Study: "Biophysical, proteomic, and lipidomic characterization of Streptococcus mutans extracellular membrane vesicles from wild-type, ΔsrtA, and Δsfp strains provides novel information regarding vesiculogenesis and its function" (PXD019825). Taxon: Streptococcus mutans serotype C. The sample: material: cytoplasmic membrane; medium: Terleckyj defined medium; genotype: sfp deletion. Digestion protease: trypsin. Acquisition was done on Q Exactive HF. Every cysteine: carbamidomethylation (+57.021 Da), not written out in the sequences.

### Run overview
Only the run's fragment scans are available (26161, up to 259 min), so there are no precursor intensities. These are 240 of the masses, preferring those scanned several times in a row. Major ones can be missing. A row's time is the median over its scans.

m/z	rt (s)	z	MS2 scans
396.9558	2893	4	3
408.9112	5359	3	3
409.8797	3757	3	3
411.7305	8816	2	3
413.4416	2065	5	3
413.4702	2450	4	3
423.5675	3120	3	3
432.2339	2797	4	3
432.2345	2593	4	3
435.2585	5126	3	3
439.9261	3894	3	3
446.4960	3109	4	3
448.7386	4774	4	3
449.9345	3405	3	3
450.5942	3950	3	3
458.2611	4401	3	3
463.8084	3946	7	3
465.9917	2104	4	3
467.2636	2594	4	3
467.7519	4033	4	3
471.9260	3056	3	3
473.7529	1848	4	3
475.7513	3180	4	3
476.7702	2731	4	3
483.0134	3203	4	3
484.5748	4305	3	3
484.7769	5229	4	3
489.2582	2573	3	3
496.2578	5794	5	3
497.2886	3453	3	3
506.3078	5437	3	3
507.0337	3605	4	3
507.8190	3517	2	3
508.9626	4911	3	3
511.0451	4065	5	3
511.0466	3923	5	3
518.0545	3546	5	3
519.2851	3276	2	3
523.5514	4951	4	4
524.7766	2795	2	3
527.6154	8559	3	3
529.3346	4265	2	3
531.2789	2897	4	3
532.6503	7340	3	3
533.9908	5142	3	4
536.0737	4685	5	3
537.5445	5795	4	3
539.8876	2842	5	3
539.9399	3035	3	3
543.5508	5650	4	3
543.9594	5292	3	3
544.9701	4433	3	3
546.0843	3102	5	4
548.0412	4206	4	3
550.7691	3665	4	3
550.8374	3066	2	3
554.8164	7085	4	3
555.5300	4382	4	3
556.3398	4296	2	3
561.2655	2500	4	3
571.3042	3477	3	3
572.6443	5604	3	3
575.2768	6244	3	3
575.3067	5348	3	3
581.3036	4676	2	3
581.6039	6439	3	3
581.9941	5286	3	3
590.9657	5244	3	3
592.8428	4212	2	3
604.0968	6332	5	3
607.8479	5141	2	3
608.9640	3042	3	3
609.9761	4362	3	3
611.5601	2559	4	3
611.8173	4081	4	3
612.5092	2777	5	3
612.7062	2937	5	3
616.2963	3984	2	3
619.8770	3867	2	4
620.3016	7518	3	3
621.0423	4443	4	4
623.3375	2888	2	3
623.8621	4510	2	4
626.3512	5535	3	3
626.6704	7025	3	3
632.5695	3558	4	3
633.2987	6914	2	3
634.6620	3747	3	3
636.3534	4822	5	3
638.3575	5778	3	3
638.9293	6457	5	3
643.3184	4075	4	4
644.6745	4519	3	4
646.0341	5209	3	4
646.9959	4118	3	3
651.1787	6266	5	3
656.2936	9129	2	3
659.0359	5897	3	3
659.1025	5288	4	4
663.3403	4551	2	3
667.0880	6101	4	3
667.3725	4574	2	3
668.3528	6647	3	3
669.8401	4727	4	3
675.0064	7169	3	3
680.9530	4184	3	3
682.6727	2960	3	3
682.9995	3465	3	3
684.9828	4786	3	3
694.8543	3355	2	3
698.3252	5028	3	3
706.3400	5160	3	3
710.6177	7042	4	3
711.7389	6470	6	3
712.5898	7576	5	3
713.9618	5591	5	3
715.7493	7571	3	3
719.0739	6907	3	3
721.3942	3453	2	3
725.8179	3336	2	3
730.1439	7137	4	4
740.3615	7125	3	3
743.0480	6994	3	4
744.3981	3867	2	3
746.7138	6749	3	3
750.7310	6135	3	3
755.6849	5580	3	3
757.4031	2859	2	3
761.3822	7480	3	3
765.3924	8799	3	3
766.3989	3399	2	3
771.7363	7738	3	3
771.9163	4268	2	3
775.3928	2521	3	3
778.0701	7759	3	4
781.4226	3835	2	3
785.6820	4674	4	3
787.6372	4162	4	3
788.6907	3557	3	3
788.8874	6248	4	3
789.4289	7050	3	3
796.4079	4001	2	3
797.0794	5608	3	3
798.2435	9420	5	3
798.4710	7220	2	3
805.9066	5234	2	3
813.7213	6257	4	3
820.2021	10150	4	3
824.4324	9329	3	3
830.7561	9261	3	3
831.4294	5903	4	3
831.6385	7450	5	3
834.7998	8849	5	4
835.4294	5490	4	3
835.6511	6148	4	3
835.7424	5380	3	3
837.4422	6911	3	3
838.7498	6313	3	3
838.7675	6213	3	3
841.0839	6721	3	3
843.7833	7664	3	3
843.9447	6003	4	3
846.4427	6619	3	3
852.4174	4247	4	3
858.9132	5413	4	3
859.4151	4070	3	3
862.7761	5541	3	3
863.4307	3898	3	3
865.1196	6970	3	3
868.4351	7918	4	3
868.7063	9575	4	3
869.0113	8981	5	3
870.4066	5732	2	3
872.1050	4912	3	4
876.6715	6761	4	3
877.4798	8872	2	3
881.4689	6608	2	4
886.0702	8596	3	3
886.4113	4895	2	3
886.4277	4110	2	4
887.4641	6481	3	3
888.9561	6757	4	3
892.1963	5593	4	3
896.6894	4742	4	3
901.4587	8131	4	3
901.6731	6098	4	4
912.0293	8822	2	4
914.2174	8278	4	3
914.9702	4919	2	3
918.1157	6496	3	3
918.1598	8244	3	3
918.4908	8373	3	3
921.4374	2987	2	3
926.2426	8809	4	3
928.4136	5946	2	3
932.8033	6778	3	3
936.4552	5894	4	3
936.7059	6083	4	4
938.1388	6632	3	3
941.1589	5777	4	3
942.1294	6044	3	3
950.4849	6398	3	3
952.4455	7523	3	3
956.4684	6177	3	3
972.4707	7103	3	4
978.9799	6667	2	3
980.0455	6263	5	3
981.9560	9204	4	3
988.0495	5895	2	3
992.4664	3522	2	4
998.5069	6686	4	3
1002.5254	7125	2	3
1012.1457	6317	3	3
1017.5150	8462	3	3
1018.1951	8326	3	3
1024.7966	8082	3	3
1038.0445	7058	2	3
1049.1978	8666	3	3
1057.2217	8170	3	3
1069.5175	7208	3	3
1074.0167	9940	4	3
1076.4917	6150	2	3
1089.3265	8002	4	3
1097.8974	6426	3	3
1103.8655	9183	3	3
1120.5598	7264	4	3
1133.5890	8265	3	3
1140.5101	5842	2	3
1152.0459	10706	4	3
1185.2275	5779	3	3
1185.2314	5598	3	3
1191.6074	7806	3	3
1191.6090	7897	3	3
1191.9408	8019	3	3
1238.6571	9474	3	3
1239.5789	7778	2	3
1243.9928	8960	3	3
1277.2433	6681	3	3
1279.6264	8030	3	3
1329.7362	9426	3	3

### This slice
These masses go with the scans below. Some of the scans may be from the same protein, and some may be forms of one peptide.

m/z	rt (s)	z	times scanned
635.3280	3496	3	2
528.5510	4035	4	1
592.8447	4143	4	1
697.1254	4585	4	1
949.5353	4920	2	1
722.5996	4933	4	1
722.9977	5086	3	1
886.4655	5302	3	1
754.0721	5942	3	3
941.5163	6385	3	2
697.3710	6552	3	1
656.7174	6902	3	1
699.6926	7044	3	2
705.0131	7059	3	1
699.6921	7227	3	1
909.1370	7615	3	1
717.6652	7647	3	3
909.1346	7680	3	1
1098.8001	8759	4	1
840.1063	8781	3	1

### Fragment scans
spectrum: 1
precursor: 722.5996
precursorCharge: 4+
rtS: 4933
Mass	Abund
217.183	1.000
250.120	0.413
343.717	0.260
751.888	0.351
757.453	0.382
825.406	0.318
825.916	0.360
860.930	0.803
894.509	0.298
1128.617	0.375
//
Peaks accounted for: 757.45 (y7) | 894.51 (y8) | 1128.62 (y10) | 751.89 (y14++) | 825.41 (y15++) | 860.93 (y16++) | 250.12 (a2)
Assignment: NYSDDTMNILAFTGDTPHHTVTPIAR
Confidence: 60%
Also possible: none

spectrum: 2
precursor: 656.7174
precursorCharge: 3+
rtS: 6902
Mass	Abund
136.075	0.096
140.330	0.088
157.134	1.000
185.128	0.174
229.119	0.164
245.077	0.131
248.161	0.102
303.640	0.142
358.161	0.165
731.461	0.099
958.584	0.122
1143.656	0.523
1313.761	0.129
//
Peaks accounted for: 248.16 (y2) | 731.46 (y6) | 958.58 (y8) | 1143.66 (y10) | 1313.76 (y12) | 185.13 (b2) | 157.13 (a2) | 229.12 (int ID) | 245.08 (int DE) | 358.16 (int IDE)
Assignment: AIIDELGLGQNILEKITK
Confidence: 90%
Also possible: none

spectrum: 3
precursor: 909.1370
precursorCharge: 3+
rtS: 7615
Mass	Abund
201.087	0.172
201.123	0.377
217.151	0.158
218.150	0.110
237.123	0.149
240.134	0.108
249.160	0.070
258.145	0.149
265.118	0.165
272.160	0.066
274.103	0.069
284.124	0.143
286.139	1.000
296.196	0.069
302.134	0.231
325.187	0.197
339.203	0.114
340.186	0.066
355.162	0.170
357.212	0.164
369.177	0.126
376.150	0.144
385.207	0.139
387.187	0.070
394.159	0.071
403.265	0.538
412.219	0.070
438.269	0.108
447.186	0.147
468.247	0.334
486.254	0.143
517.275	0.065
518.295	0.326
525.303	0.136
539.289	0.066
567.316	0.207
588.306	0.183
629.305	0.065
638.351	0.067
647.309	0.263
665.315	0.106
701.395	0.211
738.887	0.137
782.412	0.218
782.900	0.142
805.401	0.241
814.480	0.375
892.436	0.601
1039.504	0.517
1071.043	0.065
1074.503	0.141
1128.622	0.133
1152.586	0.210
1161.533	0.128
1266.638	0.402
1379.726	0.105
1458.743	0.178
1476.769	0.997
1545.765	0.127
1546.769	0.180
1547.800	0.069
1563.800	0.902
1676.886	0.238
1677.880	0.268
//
Peaks accounted for: 1476.77 (y15) | 738.89 (y15++) | 1563.80 (y16) | 394.16 (b3) | 258.15 (y2-H2O) | 1546.77 (y16-NH3) | 376.15 (b3-H2O) | 265.12 (a2) | 272.16 (int IAS) | 339.20 (int VKE-H2O) | 357.21 (int VKE) | 385.21 (int ALAE) | 387.19 (int VEAS)
Assignment: EYTVKELVEASM[+15.9949]IASANSAAIALAEK
Confidence: 50%
Also possible: GDLVTVAETYISPINLFSGTENGKAK with an M+1 precursor - 20%
More than one peptide fits the precursor and some of the fragments.

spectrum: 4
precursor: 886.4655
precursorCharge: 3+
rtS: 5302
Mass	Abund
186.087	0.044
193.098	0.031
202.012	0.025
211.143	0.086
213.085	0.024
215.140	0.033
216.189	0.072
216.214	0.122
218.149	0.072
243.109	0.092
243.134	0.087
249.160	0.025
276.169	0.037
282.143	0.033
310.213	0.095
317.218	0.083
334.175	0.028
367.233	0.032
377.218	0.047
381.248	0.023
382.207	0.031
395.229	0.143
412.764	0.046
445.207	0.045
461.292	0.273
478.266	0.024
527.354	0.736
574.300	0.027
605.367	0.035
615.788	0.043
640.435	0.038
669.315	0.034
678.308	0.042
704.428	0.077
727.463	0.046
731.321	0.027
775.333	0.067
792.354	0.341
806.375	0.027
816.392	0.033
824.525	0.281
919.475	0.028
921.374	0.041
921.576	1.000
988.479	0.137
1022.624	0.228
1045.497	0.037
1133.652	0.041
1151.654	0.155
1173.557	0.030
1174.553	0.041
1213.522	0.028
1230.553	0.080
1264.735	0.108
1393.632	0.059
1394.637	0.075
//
Peaks accounted for: 218.15 (y2) | 317.22 (y3) | 527.35 (y5) | 640.44 (y6) | 727.46 (y7) | 824.53 (y8) | 412.76 (y8++) | 921.58 (y9) | 461.29 (y9++) | 1022.62 (y10) | 1151.65 (y11) | 1264.74 (y12) | 282.14 (b5++) | 678.31 (b6) | 792.35 (b7) | 445.21 (b8++) | 988.48 (b9) | 1045.50 (b10) | 1173.56 (b11) | 1230.55 (b12) | 615.79 (b12++) | 1393.63 (b13) | 1133.65 (y11-H2O) | 775.33 (b7-NH3) | 186.09 (int GQ) | 211.14 (int IP) | 215.14 (int LE-CO) | 243.11 (int GQG) | 243.13 (int LE) | 276.17 (int FK) | 310.21 (int PLV) | 334.18 (int GYL) | 377.22 (int TFK) | 381.25 (int PLVA) | 382.21 (int PVGQ) | 395.23 (int PPSI) | 605.37 (int PPSIPL) | 1174.55 (b11 isotope) | 1394.64 (b13 isotope)
Assignment: ATFKDDNPVGQGYLETPPSIPLVAK
Confidence: 99%
Also possible: none

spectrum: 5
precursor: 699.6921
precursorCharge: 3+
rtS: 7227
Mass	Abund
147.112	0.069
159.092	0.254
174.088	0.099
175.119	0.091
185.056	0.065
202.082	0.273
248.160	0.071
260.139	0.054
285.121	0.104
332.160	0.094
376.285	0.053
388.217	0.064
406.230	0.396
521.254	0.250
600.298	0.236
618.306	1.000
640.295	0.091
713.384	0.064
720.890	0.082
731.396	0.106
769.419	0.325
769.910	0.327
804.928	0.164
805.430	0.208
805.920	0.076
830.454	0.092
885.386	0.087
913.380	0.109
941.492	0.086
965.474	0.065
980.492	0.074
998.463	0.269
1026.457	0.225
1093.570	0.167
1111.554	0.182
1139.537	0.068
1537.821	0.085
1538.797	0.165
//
Peaks accounted for: -
Assignment: unknown

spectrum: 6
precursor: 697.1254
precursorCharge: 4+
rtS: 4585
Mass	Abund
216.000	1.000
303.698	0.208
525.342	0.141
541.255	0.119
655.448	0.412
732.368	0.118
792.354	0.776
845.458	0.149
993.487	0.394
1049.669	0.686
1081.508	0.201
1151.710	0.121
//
Against scan 4, this peptide measures about 128.10 Da heavier. Shared peaks include that scan's b7. Moved by the same mass, divided by the ion's charge: that scan's y5 to 655.45 (y6 here), y9 to 1049.67 (y10 here), y9++ to 525.34 (y10++ here).
Peaks accounted for: 655.45 (y6) | 1049.67 (y10) | 525.34 (y10++) | 792.35 (b7)
Assignment: ATFKDDNPVGQGYLETPPSIPLVAKK
Confidence: 60%
Also possible: none

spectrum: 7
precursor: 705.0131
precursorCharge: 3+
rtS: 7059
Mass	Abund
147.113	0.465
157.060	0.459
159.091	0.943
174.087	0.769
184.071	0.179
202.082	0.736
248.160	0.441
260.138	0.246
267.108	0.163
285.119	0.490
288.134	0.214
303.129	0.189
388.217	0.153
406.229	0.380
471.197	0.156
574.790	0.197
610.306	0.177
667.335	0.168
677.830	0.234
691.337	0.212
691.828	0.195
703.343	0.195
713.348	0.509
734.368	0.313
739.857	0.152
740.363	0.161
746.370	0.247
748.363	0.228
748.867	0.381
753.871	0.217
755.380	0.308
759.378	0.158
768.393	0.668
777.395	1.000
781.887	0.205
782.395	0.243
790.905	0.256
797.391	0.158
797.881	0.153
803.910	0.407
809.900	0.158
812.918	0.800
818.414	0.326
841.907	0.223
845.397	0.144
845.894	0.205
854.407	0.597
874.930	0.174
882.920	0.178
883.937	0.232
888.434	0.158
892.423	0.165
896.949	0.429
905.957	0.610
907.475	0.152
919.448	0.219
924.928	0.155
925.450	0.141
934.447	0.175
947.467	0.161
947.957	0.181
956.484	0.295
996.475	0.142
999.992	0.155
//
Peaks accounted for: 147.11 (y1) | 248.16 (y2) | 406.23 (y4) | 996.48 (y9) | 777.40 (y14++) | 812.92 (y15++) | 905.96 (y16++) | 956.48 (y17++) | 999.99 (y18++) | 202.08 (b2) | 303.13 (b3) | 388.22 (y4-H2O) | 768.39 (y14-H2O++) | 803.91 (y15-H2O++) | 896.95 (y16-H2O++) | 947.47 (y17-H2O++) | 947.96 (y17-NH3++) | 184.07 (b2-H2O) | 285.12 (b3-H2O) | 471.20 (b4-H2O) | 174.09 (a2) | 260.14 (int TW-CO) | 288.13 (int TW) | 159.09 (W immonium)
Assignment: NSTWAPSFLIQVLPDGTTK, carrying a calcium ion in place of two protons (+37.947 Da) at an undetermined site
Confidence: 90%
Also possible: none

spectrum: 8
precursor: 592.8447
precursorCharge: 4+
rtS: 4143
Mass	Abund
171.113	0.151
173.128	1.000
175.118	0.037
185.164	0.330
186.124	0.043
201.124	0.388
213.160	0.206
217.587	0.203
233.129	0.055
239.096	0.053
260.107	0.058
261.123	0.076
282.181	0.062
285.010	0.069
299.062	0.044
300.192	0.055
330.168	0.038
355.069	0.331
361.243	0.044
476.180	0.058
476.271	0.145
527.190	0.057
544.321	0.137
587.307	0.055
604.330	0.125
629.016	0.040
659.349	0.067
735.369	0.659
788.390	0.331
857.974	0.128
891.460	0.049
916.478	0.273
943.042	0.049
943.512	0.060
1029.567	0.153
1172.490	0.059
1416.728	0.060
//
Peaks accounted for: 175.12 (y1) | 544.32 (y5) | 659.35 (y6) | 788.39 (y7) | 916.48 (y8) | 1029.57 (y9) | 1416.73 (y13) | 857.97 (y16++) | 943.04 (y18++) | 629.02 (y18+++) | 201.12 (b2) | 300.19 (b3) | 282.18 (b3-H2O) | 173.13 (a2) | 171.11 (int VA) | 186.12 (int GK)
Assignment: TVVALGLGKLNSSVIKEDNAAIR
Confidence: 99%
Also possible: none
Probable second peptide in the scan: IVSIEDDNGVMQDTIK, charge 3, m/z 592.96; its peaks: 213.16 (b2) | 361.24 (y3) | 476.27 (y4) | 604.33 (y5) | 735.37 (y6) | 891.46 (y8)

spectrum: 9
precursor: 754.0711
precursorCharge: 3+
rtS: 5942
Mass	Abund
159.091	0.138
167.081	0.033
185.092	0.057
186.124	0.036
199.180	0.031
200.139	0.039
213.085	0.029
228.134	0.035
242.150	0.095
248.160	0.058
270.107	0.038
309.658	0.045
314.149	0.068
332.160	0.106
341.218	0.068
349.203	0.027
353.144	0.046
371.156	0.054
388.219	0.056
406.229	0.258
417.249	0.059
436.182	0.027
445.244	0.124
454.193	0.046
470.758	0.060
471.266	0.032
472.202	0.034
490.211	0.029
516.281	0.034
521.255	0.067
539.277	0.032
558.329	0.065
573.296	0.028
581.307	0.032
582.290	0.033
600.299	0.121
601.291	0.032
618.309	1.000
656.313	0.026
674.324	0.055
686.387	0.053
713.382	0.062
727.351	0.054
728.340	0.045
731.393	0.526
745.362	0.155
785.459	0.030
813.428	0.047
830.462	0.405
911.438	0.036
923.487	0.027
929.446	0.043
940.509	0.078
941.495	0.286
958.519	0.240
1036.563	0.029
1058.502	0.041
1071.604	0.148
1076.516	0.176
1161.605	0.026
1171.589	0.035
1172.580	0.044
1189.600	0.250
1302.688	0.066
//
Peaks accounted for: 248.16 (y2) | 406.23 (y4) | 521.26 (y5) | 618.31 (y6) | 309.66 (y6++) | 731.39 (y7) | 830.46 (y8) | 958.52 (y9) | 1071.60 (y10) | 186.12 (b2) | 674.32 (b6) | 745.36 (b7) | 929.45 (b9) | 1076.52 (b10) | 1189.60 (b11) | 1302.69 (b12) | 388.22 (y4-H2O) | 600.30 (y6-H2O) | 713.38 (y7-H2O) | 813.43 (y8-NH3) | 940.51 (y9-H2O) | 941.50 (y9-NH3) | 470.76 (y9-H2O++) | 656.31 (b6-H2O) | 727.35 (b7-H2O) | 728.34 (b7-NH3) | 911.44 (b9-H2O) | 1058.50 (b10-H2O) | 1171.59 (b11-H2O) | 1172.58 (b11-NH3) | 1161.61 (a11) | 167.08 (int PS-H2O) | 185.09 (int PS) | 200.14 (int QV-CO) | 213.09 (int PD) | 228.13 (int QV) | 242.15 (int IQ) | 270.11 (int PDG) | 314.15 (int PSF-H2O) | 332.16 (int PSF) | 341.22 (int IQV) | 371.16 (int PDGT) | 445.24 (int PSFL) | 472.20 (int PDGTT) | 558.33 (int PSFLI) | 686.39 (int PSFLIQ) | 159.09 (W immonium)
Assignment: GKNSTWAPSFLIQVLPDGTTK
Confidence: 99%
Also possible: none

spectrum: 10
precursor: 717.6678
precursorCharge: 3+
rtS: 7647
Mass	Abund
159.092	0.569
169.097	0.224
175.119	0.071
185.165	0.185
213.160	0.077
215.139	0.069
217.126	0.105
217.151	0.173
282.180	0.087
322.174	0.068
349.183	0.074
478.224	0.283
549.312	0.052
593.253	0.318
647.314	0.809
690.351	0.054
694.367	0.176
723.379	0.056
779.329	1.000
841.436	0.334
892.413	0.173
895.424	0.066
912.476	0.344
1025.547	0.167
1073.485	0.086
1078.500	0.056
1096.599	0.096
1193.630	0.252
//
Peaks accounted for: 175.12 (y1) | 349.18 (y3) | 478.22 (y4) | 593.25 (y5) | 779.33 (y6) | 892.41 (y7) | 1078.50 (y8) | 213.16 (b2) | 1073.49 (b10) | 185.17 (a2) | 159.09 (W immonium)
Assignment: VLAEMTQQGDWIWDESSR
Confidence: 90%
Also possible: none

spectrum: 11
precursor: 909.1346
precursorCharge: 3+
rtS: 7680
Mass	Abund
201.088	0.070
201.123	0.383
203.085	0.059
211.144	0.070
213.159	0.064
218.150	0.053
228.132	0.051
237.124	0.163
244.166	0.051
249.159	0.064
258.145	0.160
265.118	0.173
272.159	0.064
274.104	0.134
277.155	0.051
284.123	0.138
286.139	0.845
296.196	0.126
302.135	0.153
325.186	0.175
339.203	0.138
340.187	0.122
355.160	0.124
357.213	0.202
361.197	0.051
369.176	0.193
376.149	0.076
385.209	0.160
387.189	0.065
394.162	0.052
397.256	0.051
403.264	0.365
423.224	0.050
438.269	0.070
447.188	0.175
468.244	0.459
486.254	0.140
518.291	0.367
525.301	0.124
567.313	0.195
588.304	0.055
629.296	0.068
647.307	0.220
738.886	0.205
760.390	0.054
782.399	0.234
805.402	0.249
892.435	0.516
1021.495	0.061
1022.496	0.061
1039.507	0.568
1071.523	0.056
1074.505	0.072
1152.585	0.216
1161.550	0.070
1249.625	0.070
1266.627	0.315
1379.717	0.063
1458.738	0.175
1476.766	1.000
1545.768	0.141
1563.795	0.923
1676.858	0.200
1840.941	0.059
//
Peaks accounted for: 1476.77 (y15) | 738.89 (y15++) | 1563.80 (y16) | 782.40 (y16++) | 394.16 (b3) | 1249.63 (b11) | 258.15 (y2-H2O) | 376.15 (b3-H2O) | 423.22 (b7-H2O++) | 265.12 (a2) | 272.16 (int IAS) | 339.20 (int VKE-H2O) | 357.21 (int VKE) | 385.21 (int ALAE)
Assignment: EYTVKELVEASM[+15.9949]IASANSAAIALAEK
Confidence: 40%
Also possible: GDLVTVAETYISPINLFSGTENGKAK with an M+1 precursor - 20%
More than one peptide fits the precursor and some of the fragments.

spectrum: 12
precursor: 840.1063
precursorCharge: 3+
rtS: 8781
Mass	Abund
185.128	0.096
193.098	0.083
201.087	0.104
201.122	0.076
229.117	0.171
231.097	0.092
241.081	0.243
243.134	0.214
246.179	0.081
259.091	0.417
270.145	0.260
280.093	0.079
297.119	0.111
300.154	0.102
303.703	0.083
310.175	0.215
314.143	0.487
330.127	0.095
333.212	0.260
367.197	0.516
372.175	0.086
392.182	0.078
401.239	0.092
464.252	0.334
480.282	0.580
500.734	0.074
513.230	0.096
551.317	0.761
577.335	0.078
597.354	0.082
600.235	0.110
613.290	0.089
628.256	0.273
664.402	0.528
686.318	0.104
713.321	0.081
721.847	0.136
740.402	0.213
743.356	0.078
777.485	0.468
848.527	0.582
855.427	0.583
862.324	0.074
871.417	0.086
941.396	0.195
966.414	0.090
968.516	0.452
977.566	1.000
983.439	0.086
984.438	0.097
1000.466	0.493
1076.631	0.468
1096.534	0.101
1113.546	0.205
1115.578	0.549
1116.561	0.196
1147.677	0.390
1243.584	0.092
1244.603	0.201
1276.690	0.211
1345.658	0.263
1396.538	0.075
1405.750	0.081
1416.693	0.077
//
Peaks accounted for: 310.18 (y2) | 367.20 (y3) | 480.28 (y4) | 551.32 (y5) | 664.40 (y6) | 777.49 (y7) | 848.53 (y8) | 977.57 (y9) | 1076.63 (y10) | 1147.68 (y11) | 1405.75 (y13) | 401.24 (b4) | 871.42 (b8) | 1000.47 (b9) | 1113.55 (b10) | 270.15 (b3-H2O) | 983.44 (b9-NH3) | 1096.53 (b10-NH3) | 185.13 (int AL) | 201.09 (int EA) | 201.12 (int VE-CO) | 229.12 (int VE) | 231.10 (int EE-CO) | 241.08 (int EE-H2O) | 243.13 (int EL) | 259.09 (int EE) | 300.15 (int EAV) | 330.13 (int EEA) | 372.18 (int ELE) | 984.44 (b9-NH3 isotope)
Assignment: VSTINNNQELEEAVEALLALGYK
Confidence: 99%
Also possible: none
Probable second peptide in the scan: NAQPASQEDYATEFLDYIMSVK, charge 3, m/z 840.73; its peaks: 246.18 (y2) | 314.14 (b3) | 333.21 (y3) | 464.25 (y4) | 577.34 (y5) | 740.40 (y6) | 855.43 (y7) | 941.40 (b9) | 1115.58 (y9) | 1345.66 (y11)

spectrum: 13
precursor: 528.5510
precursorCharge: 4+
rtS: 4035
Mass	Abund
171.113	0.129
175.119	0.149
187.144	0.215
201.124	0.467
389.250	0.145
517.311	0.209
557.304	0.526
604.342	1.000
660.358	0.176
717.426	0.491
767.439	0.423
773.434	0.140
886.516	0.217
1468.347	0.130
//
Peaks accounted for: 175.12 (y1) | 389.25 (y3) | 517.31 (y4) | 604.34 (y5) | 717.43 (y6) | 557.30 (b5) | 767.44 (b7) | 201.12 (int IS)
Assignment: GRELTPIKEQEIISQLTR
Confidence: 90%
Also possible: none

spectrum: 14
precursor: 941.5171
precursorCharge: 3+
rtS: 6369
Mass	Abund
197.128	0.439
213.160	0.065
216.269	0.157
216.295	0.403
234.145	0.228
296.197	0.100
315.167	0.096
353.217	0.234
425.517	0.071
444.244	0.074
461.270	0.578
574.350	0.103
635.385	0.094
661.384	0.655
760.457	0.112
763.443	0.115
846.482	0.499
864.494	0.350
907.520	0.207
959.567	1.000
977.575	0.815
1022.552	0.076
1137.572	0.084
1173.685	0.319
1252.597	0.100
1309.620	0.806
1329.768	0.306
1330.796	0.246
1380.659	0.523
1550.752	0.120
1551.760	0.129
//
Peaks accounted for: 234.15 (y2) | 461.27 (y4) | 574.35 (y5) | 661.38 (y6) | 760.46 (y7) | 907.52 (y8) | 1022.55 (y9) | 1137.57 (y10) | 1252.60 (y11) | 1309.62 (y12) | 1380.66 (y13) | 1550.75 (y15) | 213.16 (b2) | 635.39 (b6) | 763.44 (b8) | 864.49 (b9) | 977.58 (b10) | 1173.69 (b12) | 1329.77 (b14) | 444.24 (y4-NH3) | 846.48 (b9-H2O) | 959.57 (b10-H2O) | 197.13 (int PV) | 296.20 (int PVV) | 315.17 (int SIN) | 353.22 (int PVVG) | 1551.76 (y15 isotope)
Assignment: IVLAHTGATIPVVGIAGDDDFVSINLSK
Confidence: 99%
Also possible: none

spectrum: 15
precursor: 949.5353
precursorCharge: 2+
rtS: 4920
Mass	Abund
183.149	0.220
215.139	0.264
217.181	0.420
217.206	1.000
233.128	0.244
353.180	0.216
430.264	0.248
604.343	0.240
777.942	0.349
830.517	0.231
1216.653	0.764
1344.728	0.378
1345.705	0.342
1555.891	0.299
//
Peaks accounted for: 604.34 (y5) | 830.52 (y7) | 1216.65 (y10) | 1344.73 (y11) | 777.94 (y13++) | 215.14 (a2)
Assignment: ELTPIKEQEIISQLTR
Confidence: 90%
Also possible: none

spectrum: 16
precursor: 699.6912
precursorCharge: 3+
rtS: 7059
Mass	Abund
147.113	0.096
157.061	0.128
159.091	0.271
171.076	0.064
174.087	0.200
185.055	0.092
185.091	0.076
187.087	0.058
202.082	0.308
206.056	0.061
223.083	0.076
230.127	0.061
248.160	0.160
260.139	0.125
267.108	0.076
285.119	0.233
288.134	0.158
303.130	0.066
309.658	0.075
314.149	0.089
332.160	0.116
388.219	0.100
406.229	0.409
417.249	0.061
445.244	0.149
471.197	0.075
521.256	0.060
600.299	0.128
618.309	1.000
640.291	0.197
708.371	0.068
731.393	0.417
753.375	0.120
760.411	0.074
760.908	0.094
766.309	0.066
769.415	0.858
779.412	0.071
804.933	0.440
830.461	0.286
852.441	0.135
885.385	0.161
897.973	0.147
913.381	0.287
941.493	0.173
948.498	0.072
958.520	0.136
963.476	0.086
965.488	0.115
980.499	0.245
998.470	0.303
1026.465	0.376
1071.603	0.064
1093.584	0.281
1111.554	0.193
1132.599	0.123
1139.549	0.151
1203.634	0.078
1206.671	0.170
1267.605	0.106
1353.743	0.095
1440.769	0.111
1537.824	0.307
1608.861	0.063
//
Peaks accounted for: -
Assignment: no confident match

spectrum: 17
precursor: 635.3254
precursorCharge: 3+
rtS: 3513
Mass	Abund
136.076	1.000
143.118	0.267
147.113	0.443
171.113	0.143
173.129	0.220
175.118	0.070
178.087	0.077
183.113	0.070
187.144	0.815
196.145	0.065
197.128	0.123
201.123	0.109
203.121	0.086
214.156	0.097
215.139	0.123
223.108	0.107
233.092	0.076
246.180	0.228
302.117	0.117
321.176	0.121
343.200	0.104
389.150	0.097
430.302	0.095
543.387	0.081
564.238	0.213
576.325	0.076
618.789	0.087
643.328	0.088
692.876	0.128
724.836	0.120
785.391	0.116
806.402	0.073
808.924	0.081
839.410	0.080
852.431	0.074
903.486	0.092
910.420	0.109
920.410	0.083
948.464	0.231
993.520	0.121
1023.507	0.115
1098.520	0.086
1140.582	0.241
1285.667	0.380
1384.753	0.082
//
Peaks accounted for: 147.11 (y1) | 321.18 (y3) | 785.39 (y7) | 948.46 (y8) | 618.79 (y10++) | 724.84 (y12++) | 215.14 (b2) | 343.20 (b3) | 197.13 (b2-H2O) | 187.14 (a2) | 173.13 (int IS-CO) | 183.11 (int IS-H2O) | 201.12 (int IS) | 136.08 (Y immonium)
Assignment: TIQLPDCKYSYTISSK
Confidence: 90%
Also possible: none
Probable second peptide in the scan: KFDGYDIALVK, charge 2, m/z 634.85; its peaks: 246.18 (y2) | 430.30 (y4) | 543.39 (y5) | 993.52 (y9) | 1023.51 (b9)

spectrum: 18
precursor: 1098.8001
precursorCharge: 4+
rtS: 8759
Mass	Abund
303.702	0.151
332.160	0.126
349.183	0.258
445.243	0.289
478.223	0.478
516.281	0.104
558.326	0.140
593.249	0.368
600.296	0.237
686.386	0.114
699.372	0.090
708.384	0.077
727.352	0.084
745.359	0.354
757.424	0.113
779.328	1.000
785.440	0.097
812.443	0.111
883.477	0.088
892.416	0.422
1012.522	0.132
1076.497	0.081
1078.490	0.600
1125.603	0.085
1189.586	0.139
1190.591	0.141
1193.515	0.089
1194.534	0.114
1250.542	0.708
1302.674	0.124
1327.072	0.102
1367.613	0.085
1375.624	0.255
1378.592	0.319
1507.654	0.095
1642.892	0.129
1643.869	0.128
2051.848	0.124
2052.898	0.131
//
Against scan 9, the neutral mass is about 2131.98 Da heavier. Shared peaks include that scan's b7, b10, b11 and b12. Moved by the same mass, divided by the ion's charge: scan 9's y6++ to 1375.62 (y24++ here).
Peaks accounted for: 349.18 (y3) | 478.22 (y4) | 593.25 (y5) | 779.33 (y6) | 892.42 (y7) | 1078.49 (y8) | 1193.52 (y9) | 1250.54 (y10) | 1378.59 (y11) | 1375.62 (y24++) | 745.36 (b7) | 1076.50 (b10) | 1189.59 (b11) | 1302.67 (b12) | 1642.89 (b15) | 332.16 (y3-NH3) | 727.35 (b7-H2O) | 445.24 (int PSFL) | 558.33 (int PSFLI) | 600.30 (int PDGTTK) | 686.39 (int PSFLIQ) | 1190.59 (b11 isotope)
Assignment: GKNSTWAPSFLIQVLPDGTTKVLAEMTQQGDWIWDESSR
Confidence: 90%
Also possible: none

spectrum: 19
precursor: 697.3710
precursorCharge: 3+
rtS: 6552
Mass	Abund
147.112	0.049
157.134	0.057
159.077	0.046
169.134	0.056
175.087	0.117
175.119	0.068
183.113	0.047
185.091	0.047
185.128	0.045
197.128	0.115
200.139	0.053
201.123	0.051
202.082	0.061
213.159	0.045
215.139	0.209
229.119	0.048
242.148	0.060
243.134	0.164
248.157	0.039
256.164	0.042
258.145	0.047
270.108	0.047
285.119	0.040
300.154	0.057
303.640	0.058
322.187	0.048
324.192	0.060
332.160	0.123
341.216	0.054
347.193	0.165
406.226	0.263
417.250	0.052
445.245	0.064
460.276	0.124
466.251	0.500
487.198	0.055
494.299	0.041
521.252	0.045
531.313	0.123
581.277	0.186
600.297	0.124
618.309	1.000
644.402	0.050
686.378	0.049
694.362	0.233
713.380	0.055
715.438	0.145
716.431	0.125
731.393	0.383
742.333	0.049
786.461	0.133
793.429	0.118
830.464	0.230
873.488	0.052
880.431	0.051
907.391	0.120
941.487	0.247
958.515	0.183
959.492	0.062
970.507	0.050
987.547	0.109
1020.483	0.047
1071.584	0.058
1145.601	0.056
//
Peaks accounted for: 147.11 (y1) | 347.19 (y3) | 460.28 (y4) | 531.31 (y5) | 644.40 (y6) | 715.44 (y7) | 786.46 (y8) | 873.49 (y9) | 987.55 (y10) | 1145.60 (y12) | 243.13 (b2) | 258.15 (y2-H2O) | 970.51 (y10-NH3) | 324.19 (b3-H2O) | 742.33 (b7-H2O) | 215.14 (a2) | 256.16 (int AAI) | 300.15 (int VEA)
Assignment: ELVEASMIASANSAAIALAEK with an M+1 precursor
Confidence: 99%
Also possible: none

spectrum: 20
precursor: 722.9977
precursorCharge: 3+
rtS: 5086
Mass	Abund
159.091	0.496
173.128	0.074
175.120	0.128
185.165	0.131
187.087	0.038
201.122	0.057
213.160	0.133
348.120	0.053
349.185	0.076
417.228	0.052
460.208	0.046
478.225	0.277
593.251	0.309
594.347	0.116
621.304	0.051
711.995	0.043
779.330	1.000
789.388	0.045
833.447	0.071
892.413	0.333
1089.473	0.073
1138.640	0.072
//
Relative to scan 10, this peptide measures about 15.99 Da heavier. Recurring here: that scan's b2, y1, y3, y4, y5, y6 and y7. Shifted by that mass: that scan's b10 to 1089.47.
Peaks accounted for: 175.12 (y1) | 349.19 (y3) | 478.23 (y4) | 593.25 (y5) | 779.33 (y6) | 892.41 (y7) | 213.16 (b2) | 789.39 (b7) | 1089.47 (b10) | 460.21 (y4-H2O) | 185.17 (a2) | 348.12 (int AEM[+15.9949]) | 159.09 (W immonium)
Assignment: VLAEM[+15.9949]TQQGDWIWDESSR
Confidence: 99%
Also possible: none

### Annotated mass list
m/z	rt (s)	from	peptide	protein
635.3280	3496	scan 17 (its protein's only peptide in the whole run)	TIQLPDCKYSYTISSK	Cysteine desulfurase (Q8DU92) (rests on one peptide)
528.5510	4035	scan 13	GRELTPIKEQEIISQLTR	akh
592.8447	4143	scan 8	TVVALGLGKLNSSVIKEDNAAIR	rpmD
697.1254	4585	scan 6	ATFKDDNPVGQGYLETPPSIPLVAKK (uncertain)	dacA, if the peptide is right
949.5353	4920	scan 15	ELTPIKEQEIISQLTR	akh
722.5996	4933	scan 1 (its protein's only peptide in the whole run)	NYSDDTMNILAFTGDTPHHTVTPIAR (uncertain)	galT, if the peptide is right (rests on one peptide)
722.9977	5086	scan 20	VLAEM[+15.9949]TQQGDWIWDESSR	ftf
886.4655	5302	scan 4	ATFKDDNPVGQGYLETPPSIPLVAK	dacA
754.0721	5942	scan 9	GKNSTWAPSFLIQVLPDGTTK	ftf
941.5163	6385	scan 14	IVLAHTGATIPVVGIAGDDDFVSINLSK	akh
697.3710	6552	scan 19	ELVEASMIASANSAAIALAEK with an M+1 precursor	dacA
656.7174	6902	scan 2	AIIDELGLGQNILEKITK	akh
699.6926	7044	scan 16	unknown	-
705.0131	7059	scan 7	NSTWAPSFLIQVLPDGTTK + a calcium ion in place of two protons (+37.947 Da) (site open)	ftf
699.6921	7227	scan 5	unknown	-
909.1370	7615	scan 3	EYTVKELVEASM[+15.9949]IASANSAAIALAEK (only a guess)	dacA, if the peptide is right
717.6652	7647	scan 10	VLAEMTQQGDWIWDESSR	ftf
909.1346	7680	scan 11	EYTVKELVEASM[+15.9949]IASANSAAIALAEK (only a guess)	dacA, if the peptide is right
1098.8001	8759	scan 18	GKNSTWAPSFLIQVLPDGTTKVLAEMTQQGDWIWDESSR	ftf
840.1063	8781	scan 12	VSTINNNQELEEAVEALLALGYK	ruvA

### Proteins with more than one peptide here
- Scans 2, 13, 14 and 15: 4 peptides of Aspartokinase (akh, Q8DSM8). These scans cover residues 78-95, 287-314 and 354-371 of its 452 residues.
- Scans 4 and 19: 2 peptides of serine-type D-Ala-D-Ala carboxypeptidase (dacA, Q8DW26). These scans cover residues 111-131 and 366-390 of its 414 residues. Scans 3, 6 and 11 may belong here too.
- Scans 7, 9, 10, 18 and 20: 4 peptides of Levansucrase (ftf, P11701). These scans cover residues 605-643 of its 795 residues.